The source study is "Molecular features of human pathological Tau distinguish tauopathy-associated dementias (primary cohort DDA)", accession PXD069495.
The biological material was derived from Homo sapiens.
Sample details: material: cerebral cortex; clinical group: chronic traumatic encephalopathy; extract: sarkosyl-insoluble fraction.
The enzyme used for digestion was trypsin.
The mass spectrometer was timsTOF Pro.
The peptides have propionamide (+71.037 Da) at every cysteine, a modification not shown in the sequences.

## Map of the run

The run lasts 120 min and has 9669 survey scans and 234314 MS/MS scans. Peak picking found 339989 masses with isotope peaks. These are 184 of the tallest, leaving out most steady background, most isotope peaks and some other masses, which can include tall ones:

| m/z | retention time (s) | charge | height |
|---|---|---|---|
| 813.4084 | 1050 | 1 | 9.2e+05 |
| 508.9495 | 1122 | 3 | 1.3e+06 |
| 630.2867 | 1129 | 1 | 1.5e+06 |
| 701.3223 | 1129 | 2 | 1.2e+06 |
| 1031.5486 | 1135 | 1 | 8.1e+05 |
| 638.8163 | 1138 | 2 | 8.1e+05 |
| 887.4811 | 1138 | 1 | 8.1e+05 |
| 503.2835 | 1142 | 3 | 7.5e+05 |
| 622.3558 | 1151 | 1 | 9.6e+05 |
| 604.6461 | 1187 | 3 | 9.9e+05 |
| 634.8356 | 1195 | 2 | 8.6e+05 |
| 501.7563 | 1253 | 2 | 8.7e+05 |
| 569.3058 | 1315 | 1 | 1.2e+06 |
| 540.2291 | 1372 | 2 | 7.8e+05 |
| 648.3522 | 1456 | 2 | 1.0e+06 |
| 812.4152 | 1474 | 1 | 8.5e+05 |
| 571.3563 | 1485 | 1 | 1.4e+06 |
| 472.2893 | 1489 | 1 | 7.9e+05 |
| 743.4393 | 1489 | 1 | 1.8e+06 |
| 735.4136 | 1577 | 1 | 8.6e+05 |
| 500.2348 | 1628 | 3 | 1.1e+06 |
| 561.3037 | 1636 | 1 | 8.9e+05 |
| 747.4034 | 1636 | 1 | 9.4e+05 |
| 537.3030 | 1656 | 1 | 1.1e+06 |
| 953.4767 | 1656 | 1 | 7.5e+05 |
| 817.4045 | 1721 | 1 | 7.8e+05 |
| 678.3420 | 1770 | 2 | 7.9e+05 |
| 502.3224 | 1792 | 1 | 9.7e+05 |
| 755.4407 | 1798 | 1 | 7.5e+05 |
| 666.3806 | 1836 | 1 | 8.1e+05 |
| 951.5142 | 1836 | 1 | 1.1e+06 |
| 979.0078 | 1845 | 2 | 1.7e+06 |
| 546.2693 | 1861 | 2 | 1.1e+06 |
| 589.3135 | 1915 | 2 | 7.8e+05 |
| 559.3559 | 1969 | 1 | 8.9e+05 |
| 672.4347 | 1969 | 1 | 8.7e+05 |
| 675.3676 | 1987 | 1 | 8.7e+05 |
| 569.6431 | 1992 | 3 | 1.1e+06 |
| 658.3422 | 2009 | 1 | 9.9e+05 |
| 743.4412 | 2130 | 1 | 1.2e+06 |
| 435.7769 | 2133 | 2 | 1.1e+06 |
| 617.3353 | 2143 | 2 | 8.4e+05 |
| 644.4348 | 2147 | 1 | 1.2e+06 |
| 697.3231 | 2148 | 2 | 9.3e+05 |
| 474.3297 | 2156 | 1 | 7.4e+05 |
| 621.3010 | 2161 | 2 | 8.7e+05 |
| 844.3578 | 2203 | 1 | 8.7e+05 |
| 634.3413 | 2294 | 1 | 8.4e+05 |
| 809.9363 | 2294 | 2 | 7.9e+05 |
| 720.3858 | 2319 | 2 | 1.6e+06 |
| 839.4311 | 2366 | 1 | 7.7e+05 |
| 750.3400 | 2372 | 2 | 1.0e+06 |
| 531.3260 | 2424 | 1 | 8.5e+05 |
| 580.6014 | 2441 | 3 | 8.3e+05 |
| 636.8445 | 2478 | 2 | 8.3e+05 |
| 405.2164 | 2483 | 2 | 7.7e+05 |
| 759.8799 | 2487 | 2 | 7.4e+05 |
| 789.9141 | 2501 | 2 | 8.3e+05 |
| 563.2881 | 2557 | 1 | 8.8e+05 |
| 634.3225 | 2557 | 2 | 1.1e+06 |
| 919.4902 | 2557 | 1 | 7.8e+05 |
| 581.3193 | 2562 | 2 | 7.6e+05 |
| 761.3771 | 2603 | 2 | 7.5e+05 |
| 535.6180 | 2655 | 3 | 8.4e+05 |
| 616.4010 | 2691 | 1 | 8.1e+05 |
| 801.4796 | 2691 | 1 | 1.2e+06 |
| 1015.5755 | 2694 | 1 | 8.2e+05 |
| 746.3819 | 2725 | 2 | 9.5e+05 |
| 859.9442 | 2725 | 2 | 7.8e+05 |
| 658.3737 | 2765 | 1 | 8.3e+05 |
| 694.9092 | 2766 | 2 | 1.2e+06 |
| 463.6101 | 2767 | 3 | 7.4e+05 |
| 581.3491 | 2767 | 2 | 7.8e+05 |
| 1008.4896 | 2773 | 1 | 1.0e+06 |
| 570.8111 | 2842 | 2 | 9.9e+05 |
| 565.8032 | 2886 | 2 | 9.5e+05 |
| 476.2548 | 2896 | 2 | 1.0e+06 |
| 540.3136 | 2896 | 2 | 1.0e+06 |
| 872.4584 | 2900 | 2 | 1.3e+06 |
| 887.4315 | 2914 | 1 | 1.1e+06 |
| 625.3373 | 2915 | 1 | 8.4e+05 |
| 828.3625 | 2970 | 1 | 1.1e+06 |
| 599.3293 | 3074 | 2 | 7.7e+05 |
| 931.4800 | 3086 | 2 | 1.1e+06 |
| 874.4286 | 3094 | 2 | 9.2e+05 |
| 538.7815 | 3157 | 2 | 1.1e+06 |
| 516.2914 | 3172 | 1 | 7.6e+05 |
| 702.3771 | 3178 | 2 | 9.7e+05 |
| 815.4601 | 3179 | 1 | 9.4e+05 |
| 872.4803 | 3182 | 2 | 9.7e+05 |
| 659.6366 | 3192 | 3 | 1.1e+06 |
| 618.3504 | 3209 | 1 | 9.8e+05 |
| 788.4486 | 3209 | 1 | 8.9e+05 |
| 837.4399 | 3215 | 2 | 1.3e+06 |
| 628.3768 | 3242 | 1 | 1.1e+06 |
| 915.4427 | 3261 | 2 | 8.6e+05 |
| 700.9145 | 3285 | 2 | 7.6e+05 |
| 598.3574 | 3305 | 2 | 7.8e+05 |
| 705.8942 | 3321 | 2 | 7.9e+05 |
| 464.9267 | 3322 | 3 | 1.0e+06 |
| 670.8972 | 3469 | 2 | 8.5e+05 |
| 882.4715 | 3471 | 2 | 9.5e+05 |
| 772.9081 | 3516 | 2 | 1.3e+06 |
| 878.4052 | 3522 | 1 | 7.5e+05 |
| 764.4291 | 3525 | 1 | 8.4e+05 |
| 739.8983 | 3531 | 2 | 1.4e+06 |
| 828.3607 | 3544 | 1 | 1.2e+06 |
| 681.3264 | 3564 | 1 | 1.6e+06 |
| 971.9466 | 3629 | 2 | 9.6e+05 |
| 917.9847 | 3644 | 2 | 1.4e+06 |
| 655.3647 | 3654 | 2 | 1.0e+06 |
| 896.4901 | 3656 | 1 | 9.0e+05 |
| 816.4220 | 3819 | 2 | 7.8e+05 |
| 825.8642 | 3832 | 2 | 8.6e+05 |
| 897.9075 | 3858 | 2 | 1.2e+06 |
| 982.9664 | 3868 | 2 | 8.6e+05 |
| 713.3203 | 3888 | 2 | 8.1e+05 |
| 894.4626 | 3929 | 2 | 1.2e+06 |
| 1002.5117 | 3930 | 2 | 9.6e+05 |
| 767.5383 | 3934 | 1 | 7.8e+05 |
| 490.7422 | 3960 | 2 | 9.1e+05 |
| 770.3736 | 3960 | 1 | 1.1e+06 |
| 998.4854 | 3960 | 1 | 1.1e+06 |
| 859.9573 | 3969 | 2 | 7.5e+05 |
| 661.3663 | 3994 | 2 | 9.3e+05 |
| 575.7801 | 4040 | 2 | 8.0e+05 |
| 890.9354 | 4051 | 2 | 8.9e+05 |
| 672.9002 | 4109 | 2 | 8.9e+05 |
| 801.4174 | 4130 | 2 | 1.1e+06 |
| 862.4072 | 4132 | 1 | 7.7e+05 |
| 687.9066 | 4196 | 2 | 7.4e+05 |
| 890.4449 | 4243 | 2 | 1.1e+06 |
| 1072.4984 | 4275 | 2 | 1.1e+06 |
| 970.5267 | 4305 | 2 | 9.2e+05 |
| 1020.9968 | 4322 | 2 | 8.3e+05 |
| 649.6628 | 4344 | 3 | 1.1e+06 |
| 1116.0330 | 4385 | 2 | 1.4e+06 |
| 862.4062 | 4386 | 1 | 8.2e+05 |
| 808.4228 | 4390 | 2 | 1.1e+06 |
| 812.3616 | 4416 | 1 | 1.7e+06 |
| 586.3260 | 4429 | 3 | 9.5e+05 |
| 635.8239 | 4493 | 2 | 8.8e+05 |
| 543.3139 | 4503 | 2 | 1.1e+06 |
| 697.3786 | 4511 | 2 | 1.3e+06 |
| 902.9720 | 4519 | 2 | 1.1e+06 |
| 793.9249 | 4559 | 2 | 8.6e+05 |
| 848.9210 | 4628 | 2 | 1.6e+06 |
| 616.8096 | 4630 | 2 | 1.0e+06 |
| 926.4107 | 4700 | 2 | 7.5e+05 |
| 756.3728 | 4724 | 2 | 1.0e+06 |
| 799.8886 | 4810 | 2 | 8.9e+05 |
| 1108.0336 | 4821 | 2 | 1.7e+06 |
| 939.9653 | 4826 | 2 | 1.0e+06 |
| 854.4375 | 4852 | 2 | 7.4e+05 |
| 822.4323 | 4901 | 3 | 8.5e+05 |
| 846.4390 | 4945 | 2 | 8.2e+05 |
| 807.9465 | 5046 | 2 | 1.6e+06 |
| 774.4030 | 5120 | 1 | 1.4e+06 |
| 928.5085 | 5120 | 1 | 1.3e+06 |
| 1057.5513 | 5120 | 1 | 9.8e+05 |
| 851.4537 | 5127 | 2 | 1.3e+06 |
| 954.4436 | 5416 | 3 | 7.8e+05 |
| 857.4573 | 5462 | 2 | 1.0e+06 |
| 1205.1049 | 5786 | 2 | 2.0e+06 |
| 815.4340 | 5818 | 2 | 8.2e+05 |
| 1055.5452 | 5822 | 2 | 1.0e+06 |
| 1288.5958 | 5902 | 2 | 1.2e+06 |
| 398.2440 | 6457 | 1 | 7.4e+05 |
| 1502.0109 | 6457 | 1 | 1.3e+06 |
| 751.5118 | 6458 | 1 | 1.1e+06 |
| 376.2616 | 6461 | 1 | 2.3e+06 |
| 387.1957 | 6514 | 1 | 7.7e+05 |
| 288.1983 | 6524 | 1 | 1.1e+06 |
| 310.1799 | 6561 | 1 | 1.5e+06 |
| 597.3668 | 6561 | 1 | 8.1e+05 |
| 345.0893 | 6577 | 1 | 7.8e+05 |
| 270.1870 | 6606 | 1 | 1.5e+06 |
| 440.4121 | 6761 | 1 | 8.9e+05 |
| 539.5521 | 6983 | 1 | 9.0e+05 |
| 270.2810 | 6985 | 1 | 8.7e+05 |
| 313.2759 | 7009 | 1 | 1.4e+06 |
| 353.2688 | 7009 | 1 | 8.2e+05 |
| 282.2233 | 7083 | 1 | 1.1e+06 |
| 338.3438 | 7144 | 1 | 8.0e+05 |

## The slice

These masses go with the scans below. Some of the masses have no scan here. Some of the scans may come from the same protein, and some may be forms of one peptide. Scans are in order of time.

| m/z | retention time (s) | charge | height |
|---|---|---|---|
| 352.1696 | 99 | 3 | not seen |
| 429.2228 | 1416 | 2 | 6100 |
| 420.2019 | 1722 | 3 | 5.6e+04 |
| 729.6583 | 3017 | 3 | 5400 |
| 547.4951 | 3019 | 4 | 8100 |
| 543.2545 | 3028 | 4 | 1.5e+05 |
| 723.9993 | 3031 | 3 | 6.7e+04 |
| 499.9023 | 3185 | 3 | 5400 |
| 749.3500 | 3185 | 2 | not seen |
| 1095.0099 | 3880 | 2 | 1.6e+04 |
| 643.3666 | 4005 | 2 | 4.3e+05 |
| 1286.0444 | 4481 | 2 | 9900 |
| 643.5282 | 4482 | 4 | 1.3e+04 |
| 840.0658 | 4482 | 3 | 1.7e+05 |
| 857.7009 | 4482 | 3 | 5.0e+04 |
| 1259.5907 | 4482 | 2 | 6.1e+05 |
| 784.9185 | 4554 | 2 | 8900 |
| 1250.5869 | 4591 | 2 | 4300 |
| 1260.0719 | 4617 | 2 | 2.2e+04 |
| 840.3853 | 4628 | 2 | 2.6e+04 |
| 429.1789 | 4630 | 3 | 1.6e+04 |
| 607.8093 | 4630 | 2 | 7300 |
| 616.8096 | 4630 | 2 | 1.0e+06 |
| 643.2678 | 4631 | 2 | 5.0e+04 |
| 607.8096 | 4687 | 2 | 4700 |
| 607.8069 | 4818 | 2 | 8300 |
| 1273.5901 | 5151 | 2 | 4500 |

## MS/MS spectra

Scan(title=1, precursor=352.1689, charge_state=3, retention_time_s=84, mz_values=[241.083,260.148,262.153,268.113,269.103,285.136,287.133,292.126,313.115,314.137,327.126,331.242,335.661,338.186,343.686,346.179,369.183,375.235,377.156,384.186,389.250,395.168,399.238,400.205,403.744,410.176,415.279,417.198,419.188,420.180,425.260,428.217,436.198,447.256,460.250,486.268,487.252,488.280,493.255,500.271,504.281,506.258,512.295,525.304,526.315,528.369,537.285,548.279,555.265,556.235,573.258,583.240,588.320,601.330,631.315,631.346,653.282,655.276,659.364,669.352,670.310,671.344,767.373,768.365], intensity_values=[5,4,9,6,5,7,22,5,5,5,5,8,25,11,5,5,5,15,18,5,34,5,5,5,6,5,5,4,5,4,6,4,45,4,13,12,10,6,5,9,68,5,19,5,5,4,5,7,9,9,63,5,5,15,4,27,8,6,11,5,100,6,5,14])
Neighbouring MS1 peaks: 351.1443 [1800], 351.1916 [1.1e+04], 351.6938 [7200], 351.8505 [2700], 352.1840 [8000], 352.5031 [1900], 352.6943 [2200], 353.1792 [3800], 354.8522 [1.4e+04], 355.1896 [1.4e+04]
Potential peptides:
  CLPPHCSR (prob. 99%)
Fragment matches:
  262.153 y(2)
  436.198 y(3)
  573.258 y(4)
  287.133 y(4)²⁺
  670.310 y(5)
  335.661 y(5)²⁺
  767.373 y(6)
  384.186 y(6)²⁺
  556.235 y(4)-NH3
  653.282 y(5)-NH3
  260.148 a(2)

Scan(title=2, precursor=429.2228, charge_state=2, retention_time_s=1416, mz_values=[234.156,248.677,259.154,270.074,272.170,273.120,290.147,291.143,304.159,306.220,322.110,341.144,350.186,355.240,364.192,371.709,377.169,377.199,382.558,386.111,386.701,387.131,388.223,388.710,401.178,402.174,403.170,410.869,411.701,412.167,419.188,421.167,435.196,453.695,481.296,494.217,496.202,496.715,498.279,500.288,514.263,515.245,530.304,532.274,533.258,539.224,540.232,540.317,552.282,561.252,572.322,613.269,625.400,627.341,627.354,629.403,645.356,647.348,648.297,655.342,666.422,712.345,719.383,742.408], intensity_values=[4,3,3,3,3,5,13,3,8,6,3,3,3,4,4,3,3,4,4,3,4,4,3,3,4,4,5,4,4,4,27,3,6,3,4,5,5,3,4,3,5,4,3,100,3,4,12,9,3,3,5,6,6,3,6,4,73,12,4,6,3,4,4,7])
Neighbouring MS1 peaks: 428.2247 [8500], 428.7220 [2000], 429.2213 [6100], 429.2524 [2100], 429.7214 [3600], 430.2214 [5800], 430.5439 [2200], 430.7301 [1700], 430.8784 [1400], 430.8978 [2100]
Potential peptides:
  DPIIEDR (prob. 99%)
Fragment matches:
  290.147 y(2)
  419.188 y(3)
  532.274 y(4)
  645.356 y(5)
  742.408 y(6)
  371.709 y(6)²⁺
  273.120 y(2)-NH3
  401.178 y(3)-H2O
  514.263 y(4)-H2O
  515.245 y(4)-NH3
  627.341 y(5)-H2O

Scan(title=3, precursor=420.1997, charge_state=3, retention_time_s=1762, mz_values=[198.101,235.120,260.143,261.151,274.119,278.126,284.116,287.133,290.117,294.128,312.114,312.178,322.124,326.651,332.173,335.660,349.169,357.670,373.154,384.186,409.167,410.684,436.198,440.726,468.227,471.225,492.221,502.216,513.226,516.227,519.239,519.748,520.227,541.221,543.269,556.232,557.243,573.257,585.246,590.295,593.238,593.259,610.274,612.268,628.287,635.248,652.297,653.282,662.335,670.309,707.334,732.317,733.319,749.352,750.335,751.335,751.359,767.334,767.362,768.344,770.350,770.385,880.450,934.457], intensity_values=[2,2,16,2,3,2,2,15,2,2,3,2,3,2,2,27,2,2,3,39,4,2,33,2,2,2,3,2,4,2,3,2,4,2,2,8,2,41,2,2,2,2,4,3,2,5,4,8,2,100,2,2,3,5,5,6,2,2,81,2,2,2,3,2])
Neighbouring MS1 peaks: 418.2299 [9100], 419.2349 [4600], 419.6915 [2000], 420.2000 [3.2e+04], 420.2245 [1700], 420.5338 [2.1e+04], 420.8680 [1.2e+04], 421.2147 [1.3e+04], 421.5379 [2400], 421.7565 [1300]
Relative to scan 1, the neutral mass is about 204.09 Da heavier. Recurring here: scan 1's y(3), y(4), y(4)²⁺, y(5), y(5)²⁺, y(6) and y(6)²⁺.
Potential peptides:
  GFCLPPHCSR (prob. 99%)
Fragment matches:
  436.198 y(3)
  573.257 y(4)
  287.133 y(4)²⁺
  670.309 y(5)
  335.660 y(5)²⁺
  767.362 y(6)
  384.186 y(6)²⁺
  880.450 y(7)
  440.726 y(7)²⁺
  492.221 b(4)
  556.232 y(4)-NH3
  278.126 y(4)-H2O²⁺
  652.297 y(5)-H2O
  653.282 y(5)-NH3
  326.651 y(5)-H2O²⁺
  749.352 y(6)-H2O
  750.335 y(6)-NH3
  519.239 y(8)-NH3²⁺
  235.120 internal-PH
  284.116 internal-HC-CO
  294.128 internal-FC-CO
  312.114 internal-HC
  322.124 internal-FC
  332.173 internal-PPH
  409.167 internal-PHC

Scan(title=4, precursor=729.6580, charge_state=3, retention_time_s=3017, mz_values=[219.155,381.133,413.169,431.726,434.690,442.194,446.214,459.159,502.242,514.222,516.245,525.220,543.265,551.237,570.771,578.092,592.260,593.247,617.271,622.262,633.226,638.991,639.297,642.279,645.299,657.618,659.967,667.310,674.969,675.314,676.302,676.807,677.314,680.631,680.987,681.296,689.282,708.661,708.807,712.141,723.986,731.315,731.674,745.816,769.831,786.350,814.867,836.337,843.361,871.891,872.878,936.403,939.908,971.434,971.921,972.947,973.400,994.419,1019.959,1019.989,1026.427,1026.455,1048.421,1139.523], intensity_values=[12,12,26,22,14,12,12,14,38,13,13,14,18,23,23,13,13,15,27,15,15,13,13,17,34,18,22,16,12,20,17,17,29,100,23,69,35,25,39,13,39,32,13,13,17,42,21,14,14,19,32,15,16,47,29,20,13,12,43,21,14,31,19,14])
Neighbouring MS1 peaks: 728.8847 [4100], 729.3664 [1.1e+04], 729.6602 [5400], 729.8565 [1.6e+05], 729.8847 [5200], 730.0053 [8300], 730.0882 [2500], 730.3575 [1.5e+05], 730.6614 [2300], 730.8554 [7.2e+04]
Potential peptides:
  FPAEDEFPDLSAHNN[+0.9840]HM[+15.9949]AK (prob. 95%)
Fragment matches:
  502.242 y(4)
  617.271 y(5)
  731.315 y(6)
  434.690 y(7)²⁺
  1026.455 y(9)
  1139.523 y(10)
  676.302 y(12)²⁺
  871.891 y(15)²⁺
  936.403 y(16)²⁺
  971.921 y(17)²⁺
  680.631 y(18)³⁺
  689.282 b(6)
  836.337 b(7)
  1048.421 b(9)
  843.361 b(15)²⁺
  667.310 y(12)-H2O²⁺
  723.986 precursor-NH3³⁺
  413.169 internal-PAED
  676.807 y(12)²⁺ iso1

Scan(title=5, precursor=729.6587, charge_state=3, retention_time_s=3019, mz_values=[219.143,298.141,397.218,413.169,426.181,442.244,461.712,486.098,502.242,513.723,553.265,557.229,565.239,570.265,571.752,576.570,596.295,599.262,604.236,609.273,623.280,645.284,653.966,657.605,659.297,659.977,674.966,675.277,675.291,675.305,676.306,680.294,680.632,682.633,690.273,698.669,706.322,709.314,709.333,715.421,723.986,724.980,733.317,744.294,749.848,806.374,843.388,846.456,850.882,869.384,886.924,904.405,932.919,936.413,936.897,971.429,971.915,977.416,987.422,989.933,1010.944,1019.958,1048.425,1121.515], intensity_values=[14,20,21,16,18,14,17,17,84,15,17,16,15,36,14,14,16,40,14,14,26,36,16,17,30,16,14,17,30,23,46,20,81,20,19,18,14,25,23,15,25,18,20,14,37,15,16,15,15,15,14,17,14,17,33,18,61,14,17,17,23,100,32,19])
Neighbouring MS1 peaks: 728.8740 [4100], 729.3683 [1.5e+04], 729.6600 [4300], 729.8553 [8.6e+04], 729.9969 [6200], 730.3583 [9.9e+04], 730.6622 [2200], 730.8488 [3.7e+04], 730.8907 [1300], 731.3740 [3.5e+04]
Potential peptides: no peptide assigned

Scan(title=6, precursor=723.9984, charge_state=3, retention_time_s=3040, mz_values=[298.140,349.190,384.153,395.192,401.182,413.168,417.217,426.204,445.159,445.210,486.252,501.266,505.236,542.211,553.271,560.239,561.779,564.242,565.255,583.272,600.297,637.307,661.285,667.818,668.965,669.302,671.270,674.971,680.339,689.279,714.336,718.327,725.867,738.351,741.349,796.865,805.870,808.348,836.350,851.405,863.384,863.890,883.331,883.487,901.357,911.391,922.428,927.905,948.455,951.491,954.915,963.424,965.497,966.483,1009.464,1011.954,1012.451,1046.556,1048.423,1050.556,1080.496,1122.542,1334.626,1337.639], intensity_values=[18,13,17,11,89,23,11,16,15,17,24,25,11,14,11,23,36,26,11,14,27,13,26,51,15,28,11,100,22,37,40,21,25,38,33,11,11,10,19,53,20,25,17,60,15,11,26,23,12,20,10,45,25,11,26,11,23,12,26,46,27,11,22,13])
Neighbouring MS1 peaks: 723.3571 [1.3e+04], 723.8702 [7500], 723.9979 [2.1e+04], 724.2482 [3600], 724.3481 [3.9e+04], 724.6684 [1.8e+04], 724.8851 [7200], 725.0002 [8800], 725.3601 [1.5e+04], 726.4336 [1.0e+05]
Compared with scan 4, this peptide measures about 16.98 Da lighter. The peaks in common include scan 4's b(6), b(7) and b(9). Shifted by that mass, divided by the ion's charge: that scan's y(5) to 600.297, y(6) to 714.336, y(7)²⁺ to 426.204, y(9) to 1009.464, y(10) to 1122.542.
Potential peptides:
  FPAEDEFPDLSAHNNHMAK (prob. 99%)
Fragment matches:
  349.190 y(3)
  486.252 y(4)
  600.297 y(5)
  714.336 y(6)
  851.405 y(7)
  426.204 y(7)²⁺
  922.428 y(8)
  1009.464 y(9)
  505.236 y(9)²⁺
  1122.542 y(10)
  561.779 y(10)²⁺
  1334.626 y(12)
  667.818 y(12)²⁺
  741.349 y(13)²⁺
  805.870 y(14)²⁺
  863.384 y(15)²⁺
  927.905 y(16)²⁺
  963.424 y(17)²⁺
  1011.954 y(18)²⁺
  674.971 y(18)³⁺
  445.210 b(4)
  560.239 b(5)
  689.279 b(6)
  836.350 b(7)
  1048.423 b(9)
  911.391 b(16)²⁺
  1012.451 b(18)²⁺
  583.272 y(5)-NH3
  553.271 y(10)-NH3²⁺
  796.865 y(14)-H2O²⁺
  954.915 y(17)-NH3²⁺
  671.270 b(6)-H2O
  417.217 a(4)
  661.285 a(6)
  808.348 a(7)
  718.327 precursor-NH3³⁺
  298.140 internal-PAE
  413.168 internal-PAED
  445.159 internal-AEDE
  542.211 internal-PAEDE
  863.890 y(15)²⁺ iso1

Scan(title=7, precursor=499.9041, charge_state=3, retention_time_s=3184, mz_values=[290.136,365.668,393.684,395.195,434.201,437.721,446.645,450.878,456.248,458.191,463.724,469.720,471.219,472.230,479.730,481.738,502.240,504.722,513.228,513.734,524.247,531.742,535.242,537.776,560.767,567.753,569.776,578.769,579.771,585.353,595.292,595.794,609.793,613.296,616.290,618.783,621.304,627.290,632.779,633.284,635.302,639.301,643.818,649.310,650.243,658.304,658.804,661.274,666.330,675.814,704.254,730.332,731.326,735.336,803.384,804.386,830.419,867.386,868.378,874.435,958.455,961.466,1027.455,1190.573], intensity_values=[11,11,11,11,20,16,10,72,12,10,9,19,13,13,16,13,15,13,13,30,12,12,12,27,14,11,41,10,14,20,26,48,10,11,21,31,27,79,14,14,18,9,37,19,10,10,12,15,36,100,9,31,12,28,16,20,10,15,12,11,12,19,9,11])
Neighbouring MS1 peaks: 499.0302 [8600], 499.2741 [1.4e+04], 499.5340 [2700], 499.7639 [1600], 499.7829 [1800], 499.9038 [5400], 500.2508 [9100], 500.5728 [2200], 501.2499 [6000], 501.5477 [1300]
Against scan 6, this peptide measures about 672.28 Da lighter. Moved by the same mass, divided by the ion's charge: that scan's y(14)²⁺ to 469.720 (y(8)²⁺ here), y(17)²⁺ to 627.290 (y(11)²⁺ here), y(18)²⁺ to 675.814 (y(12)²⁺ here), y(18)³⁺ to 450.878 (y(12)³⁺ here).
Potential peptides:
  FPDLSAHNNHM[+15.9949]AK (prob. 98%)
Fragment matches:
  502.240 y(4)
  616.290 y(5)
  730.332 y(6)
  365.668 y(6)²⁺
  867.386 y(7)
  434.201 y(7)²⁺
  469.720 y(8)²⁺
  513.228 y(9)²⁺
  569.776 y(10)²⁺
  627.290 y(11)²⁺
  675.814 y(12)²⁺
  450.878 y(12)³⁺
  666.330 y(6)-CH4SO
  874.435 y(8)-CH4SO
  437.721 y(8)-CH4SO²⁺
  961.466 y(9)-CH4SO
  504.722 y(9)-NH3²⁺
  537.776 y(10)-CH4SO²⁺
  560.767 y(10)-H2O²⁺
  595.292 y(11)-CH4SO²⁺
  618.783 y(11)-NH3²⁺
  643.818 y(12)-CH4SO²⁺
  613.296 b(6)-H2O
  621.304 internal-PDLSAH

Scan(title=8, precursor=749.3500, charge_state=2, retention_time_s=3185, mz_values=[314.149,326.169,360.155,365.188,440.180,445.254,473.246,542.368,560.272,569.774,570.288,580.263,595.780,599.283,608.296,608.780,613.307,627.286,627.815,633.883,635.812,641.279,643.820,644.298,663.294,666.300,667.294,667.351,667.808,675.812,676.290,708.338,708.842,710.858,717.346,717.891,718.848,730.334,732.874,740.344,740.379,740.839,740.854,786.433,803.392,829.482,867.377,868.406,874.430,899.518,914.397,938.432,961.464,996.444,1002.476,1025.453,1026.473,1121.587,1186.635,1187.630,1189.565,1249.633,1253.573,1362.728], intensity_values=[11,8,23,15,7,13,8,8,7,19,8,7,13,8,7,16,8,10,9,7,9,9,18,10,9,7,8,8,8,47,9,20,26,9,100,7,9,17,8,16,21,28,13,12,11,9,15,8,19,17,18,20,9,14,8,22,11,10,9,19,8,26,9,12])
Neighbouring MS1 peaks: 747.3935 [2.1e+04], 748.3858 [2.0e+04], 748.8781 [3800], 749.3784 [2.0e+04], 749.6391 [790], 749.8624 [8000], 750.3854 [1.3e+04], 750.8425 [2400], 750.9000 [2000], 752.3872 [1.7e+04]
Same neutral mass as scan 7, at another charge and at about the same time. Shared peaks include that scan's y(6), y(7), y(10)²⁺, y(11)²⁺ and y(12)²⁺.
Potential peptides:
  FPDLSAHNNHM[+15.9949]AK (prob. 98%)
Fragment matches:
  365.188 y(3)
  730.334 y(6)
  867.377 y(7)
  938.432 y(8)
  1025.453 y(9)
  569.774 y(10)²⁺
  1253.573 y(11)
  627.286 y(11)²⁺
  675.812 y(12)²⁺
  360.155 b(3)
  473.246 b(4)
  560.272 b(5)
  996.444 b(9)
  676.290 b(12)²⁺
  803.392 y(7)-CH4SO
  874.430 y(8)-CH4SO
  961.464 y(9)-CH4SO
  1189.565 y(11)-CH4SO
  613.307 b(6)-H2O
  667.294 b(12)-H2O²⁺
  717.346 precursor-CH4SO²⁺
  740.344 precursor-H2O²⁺
  740.839 precursor-NH3²⁺
  326.169 internal-PDL

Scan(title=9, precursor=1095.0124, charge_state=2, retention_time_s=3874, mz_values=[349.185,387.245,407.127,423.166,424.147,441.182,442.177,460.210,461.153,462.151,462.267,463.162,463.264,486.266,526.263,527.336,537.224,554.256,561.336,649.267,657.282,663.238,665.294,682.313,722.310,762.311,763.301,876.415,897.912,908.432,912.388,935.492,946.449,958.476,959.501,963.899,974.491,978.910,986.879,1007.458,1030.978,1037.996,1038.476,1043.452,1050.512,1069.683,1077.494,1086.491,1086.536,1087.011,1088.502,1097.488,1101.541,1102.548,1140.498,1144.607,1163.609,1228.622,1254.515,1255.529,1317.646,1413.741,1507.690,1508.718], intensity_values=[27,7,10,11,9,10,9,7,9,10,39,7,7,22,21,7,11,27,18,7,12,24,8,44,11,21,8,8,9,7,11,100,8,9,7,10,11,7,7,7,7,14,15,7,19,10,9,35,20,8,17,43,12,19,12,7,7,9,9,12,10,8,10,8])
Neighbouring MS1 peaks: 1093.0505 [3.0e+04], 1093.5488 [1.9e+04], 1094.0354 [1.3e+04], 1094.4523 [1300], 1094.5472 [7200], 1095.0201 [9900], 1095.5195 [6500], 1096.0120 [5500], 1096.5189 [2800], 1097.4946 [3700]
Potential peptides:
  NPDNLQGGDDLDPNYVLSSR (prob. 99%)
Fragment matches:
  349.185 y(3)
  462.267 y(4)
  561.336 y(5)
  935.492 y(8)
  1050.512 y(9)
  1163.609 y(10)
  1507.690 y(14)
  1037.996 y(19)²⁺
  441.182 b(4)
  554.256 b(5)
  682.313 b(6)
  1254.515 b(12)
  423.166 b(4)-H2O
  424.147 b(4)-NH3
  537.224 b(5)-NH3
  665.294 b(6)-NH3
  722.310 b(7)-NH3
  526.263 a(5)
  1086.491 precursor-NH3²⁺
  1255.529 b(12) iso1

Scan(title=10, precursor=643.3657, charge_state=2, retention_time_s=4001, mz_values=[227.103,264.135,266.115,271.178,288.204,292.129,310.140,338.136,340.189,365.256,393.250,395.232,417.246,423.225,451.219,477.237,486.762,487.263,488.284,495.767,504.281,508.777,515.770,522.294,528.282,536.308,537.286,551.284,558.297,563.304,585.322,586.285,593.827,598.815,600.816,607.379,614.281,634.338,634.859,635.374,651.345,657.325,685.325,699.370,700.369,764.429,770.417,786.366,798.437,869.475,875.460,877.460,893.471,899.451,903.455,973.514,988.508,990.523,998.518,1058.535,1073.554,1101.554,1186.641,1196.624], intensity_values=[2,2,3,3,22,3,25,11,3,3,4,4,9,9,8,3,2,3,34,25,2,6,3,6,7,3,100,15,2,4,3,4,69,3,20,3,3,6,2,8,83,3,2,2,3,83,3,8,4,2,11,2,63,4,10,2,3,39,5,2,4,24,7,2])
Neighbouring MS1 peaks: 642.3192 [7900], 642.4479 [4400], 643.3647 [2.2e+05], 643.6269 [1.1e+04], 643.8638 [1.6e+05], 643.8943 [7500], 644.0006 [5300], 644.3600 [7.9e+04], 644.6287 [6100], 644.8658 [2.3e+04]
Potential peptides:
  VLT[-18.0106]PELYAELR (prob. 90%)
Fragment matches:
  288.204 y(2)
  417.246 y(3)
  488.284 y(4)
  651.345 y(5)
  764.429 y(6)
  893.471 y(7)
  990.523 y(8)
  495.767 y(8)²⁺
  1073.554 y(9)
  537.286 y(9)²⁺
  1186.641 y(10)
  593.827 y(10)²⁺
  393.250 b(4)
  522.294 b(5)
  635.374 b(6)
  798.437 b(7)
  869.475 b(8)
  998.518 b(9)
  271.178 y(2)-NH3
  875.460 y(7)-H2O
  486.762 y(8)-H2O²⁺
  528.282 y(9)-H2O²⁺
  504.281 b(5)-H2O
  365.256 a(4)
  607.379 a(6)
  227.103 internal-PE
  292.129 internal-T[-18.0106]PE-H2O
  310.140 internal-T[-18.0106]PE
  340.189 internal-PEL
  423.225 internal-LT[-18.0106]PE
  477.237 internal-ELYA

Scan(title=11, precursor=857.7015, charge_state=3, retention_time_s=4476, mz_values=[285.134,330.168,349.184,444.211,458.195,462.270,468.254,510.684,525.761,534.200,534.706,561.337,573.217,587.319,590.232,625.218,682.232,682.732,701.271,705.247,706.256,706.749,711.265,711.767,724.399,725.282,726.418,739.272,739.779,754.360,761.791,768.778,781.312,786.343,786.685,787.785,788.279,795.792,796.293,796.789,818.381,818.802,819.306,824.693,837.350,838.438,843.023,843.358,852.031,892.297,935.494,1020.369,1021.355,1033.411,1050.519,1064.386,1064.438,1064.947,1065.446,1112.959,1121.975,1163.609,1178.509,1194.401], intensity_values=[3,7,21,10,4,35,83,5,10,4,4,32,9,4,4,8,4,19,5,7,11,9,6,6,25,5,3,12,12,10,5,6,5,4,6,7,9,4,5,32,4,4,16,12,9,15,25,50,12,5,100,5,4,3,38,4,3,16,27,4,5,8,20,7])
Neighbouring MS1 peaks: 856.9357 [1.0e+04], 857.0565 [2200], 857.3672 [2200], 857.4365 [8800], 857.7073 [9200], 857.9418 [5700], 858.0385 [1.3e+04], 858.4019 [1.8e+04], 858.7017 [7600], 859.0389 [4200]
Relative to scan 9, the neutral mass is about 382.07 Da heavier. Shared peaks include that scan's y(3), y(4), y(5), y(8), y(9) and y(10). Moved by the same mass: scan 9's b(6) to 1064.386 (b(9) here).
Potential peptides:
  TDLNPDNLQGGDDLDPNYVLSSR and an iron(III) ion in place of three protons (+52.911 Da), position not fixed by the fragments (prob. 90%)
Fragment matches:
  349.184 y(3)
  462.270 y(4)
  561.337 y(5)
  724.399 y(6)
  838.438 y(7)
  935.494 y(8)
  468.254 y(8)²⁺
  1050.519 y(9)
  525.761 y(9)²⁺
  1163.609 y(10)
  754.360 y(14)²⁺
  818.381 y(15)²⁺
  1064.438 y(19)²⁺
  330.168 b(3)
  444.211 b(4)
  1064.386 b(9)
  1112.959 y(20)-NH3²⁺
  852.031 precursor-NH3³⁺
  587.319 internal-PNYVL

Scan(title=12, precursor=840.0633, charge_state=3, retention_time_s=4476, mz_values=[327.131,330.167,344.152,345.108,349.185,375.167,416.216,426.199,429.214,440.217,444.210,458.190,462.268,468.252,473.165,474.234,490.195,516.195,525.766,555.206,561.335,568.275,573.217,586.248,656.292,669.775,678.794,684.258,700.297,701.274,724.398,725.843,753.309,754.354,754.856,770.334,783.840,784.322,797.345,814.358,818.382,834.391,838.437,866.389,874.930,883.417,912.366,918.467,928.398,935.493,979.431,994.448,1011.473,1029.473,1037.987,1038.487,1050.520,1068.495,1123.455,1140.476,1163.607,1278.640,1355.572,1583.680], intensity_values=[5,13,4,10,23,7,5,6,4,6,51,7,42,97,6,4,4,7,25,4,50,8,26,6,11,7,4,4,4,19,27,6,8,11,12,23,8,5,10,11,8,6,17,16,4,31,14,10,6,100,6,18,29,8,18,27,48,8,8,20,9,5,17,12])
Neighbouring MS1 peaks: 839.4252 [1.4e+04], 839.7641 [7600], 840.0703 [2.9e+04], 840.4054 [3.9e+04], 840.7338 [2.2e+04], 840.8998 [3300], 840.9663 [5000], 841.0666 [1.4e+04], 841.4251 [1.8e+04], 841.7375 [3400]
Compared with scan 11, the neutral mass is about 52.91 Da lighter. The peaks in common include that scan's y(7), y(8), y(8)²⁺, y(9), y(9)²⁺, y(10), y(14)²⁺ and y(15)²⁺. Shifted by that mass, divided by the ion's charge: scan 11's b(9) to 1011.473, y(19)²⁺ to 1037.987.
Potential peptides:
  TDLNPDNLQGGDDLDPNYVLSSR (prob. 99%)
Fragment matches:
  349.185 y(3)
  462.268 y(4)
  561.335 y(5)
  724.398 y(6)
  838.437 y(7)
  935.493 y(8)
  468.252 y(8)²⁺
  1050.520 y(9)
  525.766 y(9)²⁺
  1163.607 y(10)
  1278.640 y(11)
  725.843 y(13)²⁺
  754.354 y(14)²⁺
  818.382 y(15)²⁺
  874.930 y(16)²⁺
  1037.987 y(19)²⁺
  330.167 b(3)
  444.210 b(4)
  656.292 b(6)
  770.334 b(7)
  883.417 b(8)
  1011.473 b(9)
  1068.495 b(10)
  1355.572 b(13)
  1583.680 b(15)
  918.467 y(8)-NH3
  1029.473 y(19)-NH3²⁺
  426.199 b(4)-H2O
  753.309 b(7)-NH3
  866.389 b(8)-NH3
  994.448 b(9)-NH3
  416.216 a(4)
  834.391 precursor-NH3³⁺
  327.131 internal-NPD
  375.167 internal-PNY
  440.217 internal-DLNP
  474.234 internal-PNYV
  490.195 internal-DPNY
  568.275 internal-PDNLQ
  754.856 y(14)²⁺ iso1
  1038.487 y(19)²⁺ iso1

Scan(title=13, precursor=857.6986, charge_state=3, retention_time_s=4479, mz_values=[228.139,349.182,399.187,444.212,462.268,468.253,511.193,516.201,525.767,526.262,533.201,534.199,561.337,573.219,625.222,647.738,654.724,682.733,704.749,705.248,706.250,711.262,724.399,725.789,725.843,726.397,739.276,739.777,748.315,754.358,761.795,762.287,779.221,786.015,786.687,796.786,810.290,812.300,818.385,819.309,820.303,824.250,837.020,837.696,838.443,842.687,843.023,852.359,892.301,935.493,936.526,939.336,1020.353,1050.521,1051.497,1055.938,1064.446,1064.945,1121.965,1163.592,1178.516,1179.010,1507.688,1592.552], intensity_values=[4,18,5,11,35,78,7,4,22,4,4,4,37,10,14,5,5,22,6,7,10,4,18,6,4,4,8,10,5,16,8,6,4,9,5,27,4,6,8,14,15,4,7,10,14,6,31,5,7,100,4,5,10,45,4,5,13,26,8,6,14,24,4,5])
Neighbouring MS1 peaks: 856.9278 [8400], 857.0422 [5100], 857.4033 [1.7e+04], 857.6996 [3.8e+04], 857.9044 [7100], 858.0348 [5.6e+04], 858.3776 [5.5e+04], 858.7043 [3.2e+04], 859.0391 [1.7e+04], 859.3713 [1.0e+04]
The same precursor as scan 11 and at about the same time. The peaks in common include scan 11's y(8), y(8)²⁺, y(9), y(9)²⁺, y(10), y(14)²⁺, y(15)²⁺ and y(19)²⁺.
Potential peptides:
  TDLNPDNLQGGDDLDPNYVLSSR + an iron(III) ion in place of three protons (+52.911 Da) (site open) (prob. 90%)
Fragment matches:
  349.182 y(3)
  462.268 y(4)
  561.337 y(5)
  724.399 y(6)
  838.443 y(7)
  935.493 y(8)
  468.253 y(8)²⁺
  1050.521 y(9)
  525.767 y(9)²⁺
  1163.592 y(10)
  725.843 y(13)²⁺
  1507.688 y(14)
  754.358 y(14)²⁺
  818.385 y(15)²⁺
  1064.446 y(19)²⁺
  444.212 b(4)
  1055.938 y(19)-NH3²⁺
  1064.945 y(19)²⁺ iso1

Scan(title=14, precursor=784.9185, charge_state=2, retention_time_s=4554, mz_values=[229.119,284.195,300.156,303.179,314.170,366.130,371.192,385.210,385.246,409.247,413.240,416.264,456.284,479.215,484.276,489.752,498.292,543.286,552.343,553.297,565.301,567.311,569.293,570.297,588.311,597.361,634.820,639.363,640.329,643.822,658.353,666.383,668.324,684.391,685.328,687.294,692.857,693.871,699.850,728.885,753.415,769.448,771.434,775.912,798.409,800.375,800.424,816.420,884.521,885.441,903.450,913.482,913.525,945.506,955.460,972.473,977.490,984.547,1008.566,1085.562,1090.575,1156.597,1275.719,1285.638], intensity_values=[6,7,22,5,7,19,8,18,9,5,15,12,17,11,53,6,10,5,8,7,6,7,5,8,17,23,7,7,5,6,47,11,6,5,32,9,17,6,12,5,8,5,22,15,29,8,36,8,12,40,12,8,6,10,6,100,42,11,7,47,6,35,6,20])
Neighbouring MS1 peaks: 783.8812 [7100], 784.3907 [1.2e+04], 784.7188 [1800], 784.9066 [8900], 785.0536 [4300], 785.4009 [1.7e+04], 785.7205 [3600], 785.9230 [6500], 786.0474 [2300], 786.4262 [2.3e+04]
Potential peptides:
  LAVEALSSLD[-18.0106]GDLAGR (prob. 85%)
  LAVEALSSLDGD[-18.0106]LAGR (prob. 5%)
The peaks do not settle the modification site.
Fragment matches for the first candidate:
  303.179 y(3)
  416.264 y(4)
  588.311 y(6)
  685.328 y(7)
  798.409 y(8)
  885.441 y(9)
  972.473 y(10)
  1085.562 y(11)
  543.286 y(11)²⁺
  1156.597 y(12)
  1285.638 y(13)
  692.857 y(14)²⁺
  284.195 b(3)
  413.240 b(4)
  484.276 b(5)
  597.361 b(6)
  684.391 b(7)
  771.434 b(8)
  884.521 b(9)
  570.297 y(6)-H2O
  955.460 y(10)-NH3
  634.820 y(13)-NH3²⁺
  666.383 b(7)-H2O
  753.415 b(8)-H2O
  385.246 a(4)
  456.284 a(5)
  775.912 precursor-H2O²⁺
  229.119 internal-VE
  300.156 internal-AVE
  314.170 internal-EAL
  371.192 internal-AVEA

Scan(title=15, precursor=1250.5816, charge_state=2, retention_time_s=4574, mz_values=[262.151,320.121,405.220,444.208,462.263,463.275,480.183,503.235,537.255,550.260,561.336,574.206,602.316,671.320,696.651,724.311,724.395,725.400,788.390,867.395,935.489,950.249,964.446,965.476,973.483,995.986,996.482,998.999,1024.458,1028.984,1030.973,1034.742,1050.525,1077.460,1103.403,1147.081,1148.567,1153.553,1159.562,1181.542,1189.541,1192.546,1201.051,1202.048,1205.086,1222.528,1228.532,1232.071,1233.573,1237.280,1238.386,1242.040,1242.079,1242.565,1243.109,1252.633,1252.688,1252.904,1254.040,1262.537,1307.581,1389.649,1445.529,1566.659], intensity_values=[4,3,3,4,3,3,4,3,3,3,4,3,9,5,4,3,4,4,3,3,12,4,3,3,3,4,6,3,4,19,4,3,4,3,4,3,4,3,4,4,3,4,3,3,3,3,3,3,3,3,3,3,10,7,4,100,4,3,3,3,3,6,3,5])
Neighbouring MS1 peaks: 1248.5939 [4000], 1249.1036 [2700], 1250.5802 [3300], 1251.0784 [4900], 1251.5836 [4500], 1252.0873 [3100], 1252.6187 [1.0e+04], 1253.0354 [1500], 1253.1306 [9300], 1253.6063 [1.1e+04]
Potential peptides:
  TDLNPDNLQGGD[-18.0106]DLDPNYVLSSR (prob. 15%)
  TDLNPD[-18.0106]NLQGGDDLDPNYVLSSR (prob. 15%)
  TDLNPDNLQGGDD[-18.0106]LDPNYVLSSR (prob. 10%)
The peaks do not settle the modification site.
Fragment matches for the first candidate:
  262.151 y(2)
  462.263 y(4)
  561.336 y(5)
  724.395 y(6)
  935.489 y(8)
  1050.525 y(9)
  1028.984 y(19)²⁺
  444.208 b(4)
  1222.528 b(12)
  1242.079 precursor-NH3²⁺

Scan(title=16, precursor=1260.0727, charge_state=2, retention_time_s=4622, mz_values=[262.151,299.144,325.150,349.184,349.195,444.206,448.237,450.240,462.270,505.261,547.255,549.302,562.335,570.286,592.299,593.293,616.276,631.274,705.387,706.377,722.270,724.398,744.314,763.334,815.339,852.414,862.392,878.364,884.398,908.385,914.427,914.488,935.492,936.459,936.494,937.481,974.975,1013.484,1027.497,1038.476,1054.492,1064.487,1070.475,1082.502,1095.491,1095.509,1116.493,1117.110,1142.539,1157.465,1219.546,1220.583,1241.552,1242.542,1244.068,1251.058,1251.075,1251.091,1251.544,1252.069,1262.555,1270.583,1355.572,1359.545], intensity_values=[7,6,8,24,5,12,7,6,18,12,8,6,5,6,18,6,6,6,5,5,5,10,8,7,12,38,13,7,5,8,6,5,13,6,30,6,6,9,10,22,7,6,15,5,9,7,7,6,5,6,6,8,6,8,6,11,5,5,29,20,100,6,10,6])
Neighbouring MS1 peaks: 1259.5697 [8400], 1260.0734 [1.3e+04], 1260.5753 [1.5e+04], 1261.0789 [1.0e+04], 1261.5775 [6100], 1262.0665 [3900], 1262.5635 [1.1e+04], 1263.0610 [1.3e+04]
Relative to scan 12, the neutral mass is about 0.96 Da heavier. Recurring here: that scan's b(4), y(3), y(4), y(6) and y(8). Shifted by that mass, divided by the ion's charge: scan 12's b(8) to 884.398, y(19)²⁺ to 1038.476.
Potential peptides:
  TDLNPDN[+0.9840]LQGGDDLDPNYVLSSR (prob. 75%)
Fragment matches:
  262.151 y(2)
  349.184 y(3)
  462.270 y(4)
  724.398 y(6)
  935.492 y(8)
  1038.476 y(19)²⁺
  1095.509 y(20)²⁺
  444.206 b(4)
  884.398 b(8)
  1241.552 b(12)
  706.377 y(6)-H2O
  1251.075 precursor-H2O²⁺
  1251.544 precursor-NH3²⁺

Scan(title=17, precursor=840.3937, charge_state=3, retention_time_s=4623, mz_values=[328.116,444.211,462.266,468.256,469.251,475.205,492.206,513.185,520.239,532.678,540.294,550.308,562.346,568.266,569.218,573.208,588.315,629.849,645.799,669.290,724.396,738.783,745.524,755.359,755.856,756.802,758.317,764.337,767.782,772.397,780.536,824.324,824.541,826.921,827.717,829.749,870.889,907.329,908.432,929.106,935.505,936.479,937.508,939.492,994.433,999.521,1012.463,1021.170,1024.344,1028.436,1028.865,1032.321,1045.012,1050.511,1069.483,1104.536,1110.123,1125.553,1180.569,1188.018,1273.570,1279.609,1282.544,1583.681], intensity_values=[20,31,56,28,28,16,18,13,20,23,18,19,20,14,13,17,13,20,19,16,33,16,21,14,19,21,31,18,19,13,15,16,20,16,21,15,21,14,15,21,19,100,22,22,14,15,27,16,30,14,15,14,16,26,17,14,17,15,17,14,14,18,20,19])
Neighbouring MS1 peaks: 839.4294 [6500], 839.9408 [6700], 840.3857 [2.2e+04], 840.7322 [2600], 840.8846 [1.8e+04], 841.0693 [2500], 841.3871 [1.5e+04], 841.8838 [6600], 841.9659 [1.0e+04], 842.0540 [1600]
Against scan 12, the neutral mass is about 0.99 Da heavier. Shared peaks include that scan's b(4), y(4), y(6), y(8), y(8)²⁺ and y(9). Shifted by that mass: that scan's b(9) to 1012.463, b(10) to 1069.483.
Potential peptides:
  TDLNPDN[+0.9840]LQGGDDLDPNYVLSSR (prob. 50%)
  TDLNPDNLQ[+0.9840]GGDDLDPNYVLSSR (prob. 15%)
  TDLNPDNLQGGDDLDPN[+0.9840]YVLSSR (prob. 10%)
  TDLN[+0.9840]PDNLQGGDDLDPNYVLSSR (prob. 5%)
The peaks do not settle the modification site.
Fragment matches for the first candidate:
  462.266 y(4)
  724.396 y(6)
  935.505 y(8)
  468.256 y(8)²⁺
  1050.511 y(9)
  444.211 b(4)
  1012.463 b(9)
  1069.483 b(10)
  994.433 b(9)-H2O

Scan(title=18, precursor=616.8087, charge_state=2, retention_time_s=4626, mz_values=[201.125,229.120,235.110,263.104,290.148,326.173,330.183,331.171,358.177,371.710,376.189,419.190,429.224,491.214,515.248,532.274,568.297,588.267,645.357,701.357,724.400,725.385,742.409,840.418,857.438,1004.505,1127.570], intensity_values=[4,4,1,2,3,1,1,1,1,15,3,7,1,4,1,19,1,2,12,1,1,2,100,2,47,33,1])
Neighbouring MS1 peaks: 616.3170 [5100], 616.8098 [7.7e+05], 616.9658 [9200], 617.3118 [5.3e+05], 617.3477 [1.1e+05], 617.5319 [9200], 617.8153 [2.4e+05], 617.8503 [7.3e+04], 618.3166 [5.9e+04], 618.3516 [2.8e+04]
Compared with scan 2, this peptide measures about 375.17 Da heavier. The peaks in common include that scan's y(2), y(3), y(4), y(5), y(6) and y(6)²⁺.
Potential peptides:
  DLFDPIIEDR (prob. 99%)
Fragment matches:
  290.148 y(2)
  419.190 y(3)
  532.274 y(4)
  645.357 y(5)
  742.409 y(6)
  371.710 y(6)²⁺
  857.438 y(7)
  429.224 y(7)²⁺
  1004.505 y(8)
  229.120 b(2)
  376.189 b(3)
  491.214 b(4)
  588.267 b(5)
  701.357 b(6)
  515.248 y(4)-NH3
  724.400 y(6)-H2O
  725.385 y(6)-NH3
  840.418 y(7)-NH3
  358.177 b(3)-H2O
  201.125 a(2)
  235.110 internal-FD-CO
  263.104 internal-FD
  326.173 internal-DPI
  568.297 internal-PIIED

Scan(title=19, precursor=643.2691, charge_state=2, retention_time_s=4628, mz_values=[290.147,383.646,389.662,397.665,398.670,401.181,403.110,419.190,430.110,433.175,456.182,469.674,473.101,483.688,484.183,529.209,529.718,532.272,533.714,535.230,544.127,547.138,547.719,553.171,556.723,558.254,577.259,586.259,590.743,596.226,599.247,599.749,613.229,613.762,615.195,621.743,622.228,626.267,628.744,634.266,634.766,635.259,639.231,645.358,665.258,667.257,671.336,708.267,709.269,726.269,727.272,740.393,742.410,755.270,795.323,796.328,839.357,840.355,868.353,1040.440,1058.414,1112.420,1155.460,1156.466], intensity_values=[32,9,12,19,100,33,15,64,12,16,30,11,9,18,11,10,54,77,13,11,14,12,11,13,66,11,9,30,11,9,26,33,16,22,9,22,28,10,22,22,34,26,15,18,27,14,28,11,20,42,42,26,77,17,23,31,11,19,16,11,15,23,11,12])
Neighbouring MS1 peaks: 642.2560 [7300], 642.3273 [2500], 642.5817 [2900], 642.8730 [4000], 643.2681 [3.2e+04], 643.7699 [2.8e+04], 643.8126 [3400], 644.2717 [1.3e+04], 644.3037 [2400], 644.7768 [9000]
Compared with scan 18, the neutral mass is about 52.92 Da heavier. Shared peaks include that scan's y(2), y(3), y(4), y(5) and y(6). Moved by the same mass: scan 18's b(4) to 544.127.
Potential peptides:
  DLFDPIIEDR and an iron(III) ion in place of three protons (+52.911 Da), position not fixed by the fragments (prob. 90%)
Fragment matches:
  290.147 y(2)
  419.190 y(3)
  532.272 y(4)
  645.358 y(5)
  742.410 y(6)
  529.209 y(8)²⁺
  544.127 b(4)
  401.181 y(3)-H2O
  634.266 precursor-H2O²⁺
  634.766 precursor-H2O²⁺ iso1

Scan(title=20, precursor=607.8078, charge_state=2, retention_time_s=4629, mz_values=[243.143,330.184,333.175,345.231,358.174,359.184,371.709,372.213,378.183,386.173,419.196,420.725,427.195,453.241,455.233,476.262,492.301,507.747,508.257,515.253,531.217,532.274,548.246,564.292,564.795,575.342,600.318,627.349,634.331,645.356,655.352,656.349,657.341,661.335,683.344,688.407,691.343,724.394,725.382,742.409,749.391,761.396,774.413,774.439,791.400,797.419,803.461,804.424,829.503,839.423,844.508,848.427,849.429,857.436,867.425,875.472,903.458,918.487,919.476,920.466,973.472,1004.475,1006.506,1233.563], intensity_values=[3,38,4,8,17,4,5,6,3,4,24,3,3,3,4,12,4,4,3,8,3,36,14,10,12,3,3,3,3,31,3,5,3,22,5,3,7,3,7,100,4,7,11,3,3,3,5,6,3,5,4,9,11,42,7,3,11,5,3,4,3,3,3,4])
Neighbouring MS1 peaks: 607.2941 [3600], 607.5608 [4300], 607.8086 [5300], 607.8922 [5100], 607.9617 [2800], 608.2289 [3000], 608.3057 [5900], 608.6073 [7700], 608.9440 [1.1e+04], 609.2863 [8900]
Compared with scan 18, the neutral mass is about 18.00 Da lighter. The peaks in common include scan 18's y(4), y(5), y(6), y(6)²⁺ and y(7). Shifted by that mass: scan 18's b(6) to 683.344.
Potential peptides:
  D[-18.0106]LFDPIIEDR (prob. 85%)
Fragment matches:
  532.274 y(4)
  645.356 y(5)
  742.409 y(6)
  371.709 y(6)²⁺
  857.436 y(7)
  358.174 b(3)
  683.344 b(6)
  515.253 y(4)-NH3
  627.349 y(5)-H2O
  724.394 y(6)-H2O
  725.382 y(6)-NH3
  839.423 y(7)-H2O
  330.184 a(3)

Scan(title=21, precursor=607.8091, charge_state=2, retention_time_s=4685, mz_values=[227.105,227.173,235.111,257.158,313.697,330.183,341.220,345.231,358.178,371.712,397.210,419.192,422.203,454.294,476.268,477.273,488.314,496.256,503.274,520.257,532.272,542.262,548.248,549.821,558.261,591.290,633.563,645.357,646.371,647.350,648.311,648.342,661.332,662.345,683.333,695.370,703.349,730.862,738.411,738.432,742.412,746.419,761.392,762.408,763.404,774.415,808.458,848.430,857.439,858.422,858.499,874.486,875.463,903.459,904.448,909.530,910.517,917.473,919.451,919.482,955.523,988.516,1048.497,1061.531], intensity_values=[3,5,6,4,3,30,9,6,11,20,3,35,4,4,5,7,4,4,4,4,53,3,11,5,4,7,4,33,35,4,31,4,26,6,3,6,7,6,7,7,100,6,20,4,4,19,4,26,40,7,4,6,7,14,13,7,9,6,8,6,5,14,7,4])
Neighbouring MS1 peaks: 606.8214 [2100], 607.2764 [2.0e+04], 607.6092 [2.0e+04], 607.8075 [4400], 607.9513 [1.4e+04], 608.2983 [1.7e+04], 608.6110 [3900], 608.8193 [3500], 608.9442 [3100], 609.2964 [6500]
Same precursor as scan 20. The peaks in common include that scan's b(3), b(6), y(4), y(5), y(6), y(6)²⁺ and y(7).
Potential peptides:
  D[-18.0106]LFDPIIEDR (prob. 85%)
Fragment matches:
  419.192 y(3)
  532.272 y(4)
  645.357 y(5)
  742.412 y(6)
  371.712 y(6)²⁺
  857.439 y(7)
  358.178 b(3)
  683.333 b(6)
  330.183 a(3)

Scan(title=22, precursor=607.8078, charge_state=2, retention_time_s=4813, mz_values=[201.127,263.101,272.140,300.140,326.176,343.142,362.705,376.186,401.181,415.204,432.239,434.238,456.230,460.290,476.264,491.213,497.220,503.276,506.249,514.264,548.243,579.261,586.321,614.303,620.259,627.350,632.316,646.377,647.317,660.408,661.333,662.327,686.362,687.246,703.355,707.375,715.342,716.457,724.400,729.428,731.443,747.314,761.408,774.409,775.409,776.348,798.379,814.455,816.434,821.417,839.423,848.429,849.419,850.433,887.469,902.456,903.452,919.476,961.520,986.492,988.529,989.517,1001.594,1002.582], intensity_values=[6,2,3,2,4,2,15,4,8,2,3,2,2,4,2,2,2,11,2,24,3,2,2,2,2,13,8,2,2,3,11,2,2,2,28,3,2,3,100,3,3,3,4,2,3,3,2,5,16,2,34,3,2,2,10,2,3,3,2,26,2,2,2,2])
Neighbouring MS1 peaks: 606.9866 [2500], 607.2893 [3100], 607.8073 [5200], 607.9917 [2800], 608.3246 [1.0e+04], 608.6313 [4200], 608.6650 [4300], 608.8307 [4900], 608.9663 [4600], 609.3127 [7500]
Compared with scan 18, the neutral mass is about 18.00 Da lighter. Shared peaks include that scan's b(3) and b(4). Moved by the same mass: scan 18's y(2) to 272.140, y(3) to 401.181, y(4) to 514.264, y(5) to 627.350, y(6) to 724.400.
Potential peptides:
  DLFDPIIED[-18.0106]R (prob. 70%)
  DLFDPIIE[-18.0106]DR (prob. 15%)
The peaks do not settle the modification site.
Fragment matches for the first candidate:
  272.140 y(2)
  401.181 y(3)
  514.264 y(4)
  627.350 y(5)
  724.400 y(6)
  362.705 y(6)²⁺
  839.423 y(7)
  986.492 y(8)
  376.186 b(3)
  491.213 b(4)
  707.375 y(6)-NH3
  821.417 y(7)-H2O
  201.127 a(2)
  263.101 internal-FD

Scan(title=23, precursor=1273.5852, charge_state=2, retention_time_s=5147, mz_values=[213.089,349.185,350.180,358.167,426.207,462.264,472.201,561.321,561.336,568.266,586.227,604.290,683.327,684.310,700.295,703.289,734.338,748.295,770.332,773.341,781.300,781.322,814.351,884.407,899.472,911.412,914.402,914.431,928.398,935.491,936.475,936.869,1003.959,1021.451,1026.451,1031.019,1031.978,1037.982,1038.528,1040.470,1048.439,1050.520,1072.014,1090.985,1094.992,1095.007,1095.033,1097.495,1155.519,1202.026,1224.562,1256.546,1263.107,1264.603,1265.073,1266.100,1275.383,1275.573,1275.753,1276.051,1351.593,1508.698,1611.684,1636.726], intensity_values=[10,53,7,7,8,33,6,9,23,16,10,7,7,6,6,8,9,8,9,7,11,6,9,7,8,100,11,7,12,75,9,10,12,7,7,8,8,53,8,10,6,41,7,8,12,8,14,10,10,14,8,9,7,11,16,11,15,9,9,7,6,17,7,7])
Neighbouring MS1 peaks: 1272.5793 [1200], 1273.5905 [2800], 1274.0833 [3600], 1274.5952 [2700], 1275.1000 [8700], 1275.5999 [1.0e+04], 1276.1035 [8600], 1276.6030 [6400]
Potential peptides:
  [+27.9949]-TDLNPDNLQGGDDLDPNYVLSSR (prob. 35%)
Fragment matches:
  349.185 y(3)
  462.264 y(4)
  561.336 y(5)
  935.491 y(8)
  1050.520 y(9)
  1037.982 y(19)²⁺
  1095.007 y(20)²⁺
  358.167 b(3)
  472.201 b(4)
  911.412 b(8)
  1611.684 b(15)
  781.300 b(7)-NH3
  1021.451 b(9)-H2O
  1264.603 precursor-H2O²⁺
  1265.073 precursor-NH3²⁺
  213.089 internal-PD

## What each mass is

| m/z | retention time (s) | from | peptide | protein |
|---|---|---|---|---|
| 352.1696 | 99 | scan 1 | CLPPHCSR | CKB |
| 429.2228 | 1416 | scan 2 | DPIIEDR | CKB |
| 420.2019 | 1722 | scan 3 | GFCLPPHCSR | CKB |
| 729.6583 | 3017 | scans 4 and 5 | FPAEDEFPDLSAHNN[+0.9840]HM[+15.9949]AK | CKB |
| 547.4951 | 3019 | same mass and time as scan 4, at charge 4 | FPAEDEFPDLSAHNN[+0.9840]HM[+15.9949]AK | CKB |
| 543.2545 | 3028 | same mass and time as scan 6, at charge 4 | FPAEDEFPDLSAHNNHMAK | CKB |
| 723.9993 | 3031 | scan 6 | FPAEDEFPDLSAHNNHMAK | CKB |
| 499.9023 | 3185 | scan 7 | FPDLSAHNNHM[+15.9949]AK | CKB |
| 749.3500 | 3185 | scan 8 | FPDLSAHNNHM[+15.9949]AK | CKB |
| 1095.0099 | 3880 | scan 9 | NPDNLQGGDDLDPNYVLSSR | CKB |
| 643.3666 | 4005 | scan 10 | VLT[-18.0106]PELYAELR | CKB |
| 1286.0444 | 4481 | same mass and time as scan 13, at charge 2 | TDLNPDNLQGGDDLDPNYVLSSR with an iron(III) ion in place of three protons (+52.911 Da); the site is not settled | CKB |
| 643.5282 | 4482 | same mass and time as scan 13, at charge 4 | TDLNPDNLQGGDDLDPNYVLSSR with an iron(III) ion in place of three protons (+52.911 Da); the site is not settled | CKB |
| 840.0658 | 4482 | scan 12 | TDLNPDNLQGGDDLDPNYVLSSR | CKB |
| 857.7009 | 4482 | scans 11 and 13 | TDLNPDNLQGGDDLDPNYVLSSR and an iron(III) ion in place of three protons (+52.911 Da), position not fixed by the fragments | CKB |
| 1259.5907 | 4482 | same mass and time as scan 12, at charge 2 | TDLNPDNLQGGDDLDPNYVLSSR | CKB |
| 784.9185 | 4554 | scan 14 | LAVEALSSLD[-18.0106]GDLAGR (site uncertain) | CKB |
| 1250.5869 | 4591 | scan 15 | TDLNPDNLQGGD[-18.0106]DLDPNYVLSSR (only a guess) | CKB, if the peptide is right |
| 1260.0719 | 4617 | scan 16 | TDLNPDN[+0.9840]LQGGDDLDPNYVLSSR (uncertain) | CKB, if the peptide is right |
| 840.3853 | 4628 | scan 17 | TDLNPDN[+0.9840]LQGGDDLDPNYVLSSR (uncertain) | CKB, if the peptide is right |
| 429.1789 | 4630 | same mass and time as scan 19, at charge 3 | DLFDPIIEDR, carrying an iron(III) ion in place of three protons (+52.911 Da) at an undetermined site | CKB |
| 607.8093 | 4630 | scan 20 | D[-18.0106]LFDPIIEDR | CKB |
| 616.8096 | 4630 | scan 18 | DLFDPIIEDR | CKB |
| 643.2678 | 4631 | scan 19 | DLFDPIIEDR, carrying an iron(III) ion in place of three protons (+52.911 Da) at an undetermined site | CKB |
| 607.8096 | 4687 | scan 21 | D[-18.0106]LFDPIIEDR | CKB |
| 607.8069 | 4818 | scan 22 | DLFDPIIED[-18.0106]R (site uncertain) | CKB |
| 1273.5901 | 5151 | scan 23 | [+27.9949]-TDLNPDNLQGGDDLDPNYVLSSR (only a guess) | CKB, if the peptide is right |

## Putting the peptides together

- Scans 1, 2, 3, 4, 6, 7, 8, 9, 10, 11, 12, 13, 14, 18, 19, 20, 21 and 22: 10 peptides of Creatine kinase B-type (CKB, P12277). These scans cover residues 14-43, 87-96, 108-130, 139-148 and 157-172 of its 381 residues. Scans 15, 16, 17 and 23 may belong here too.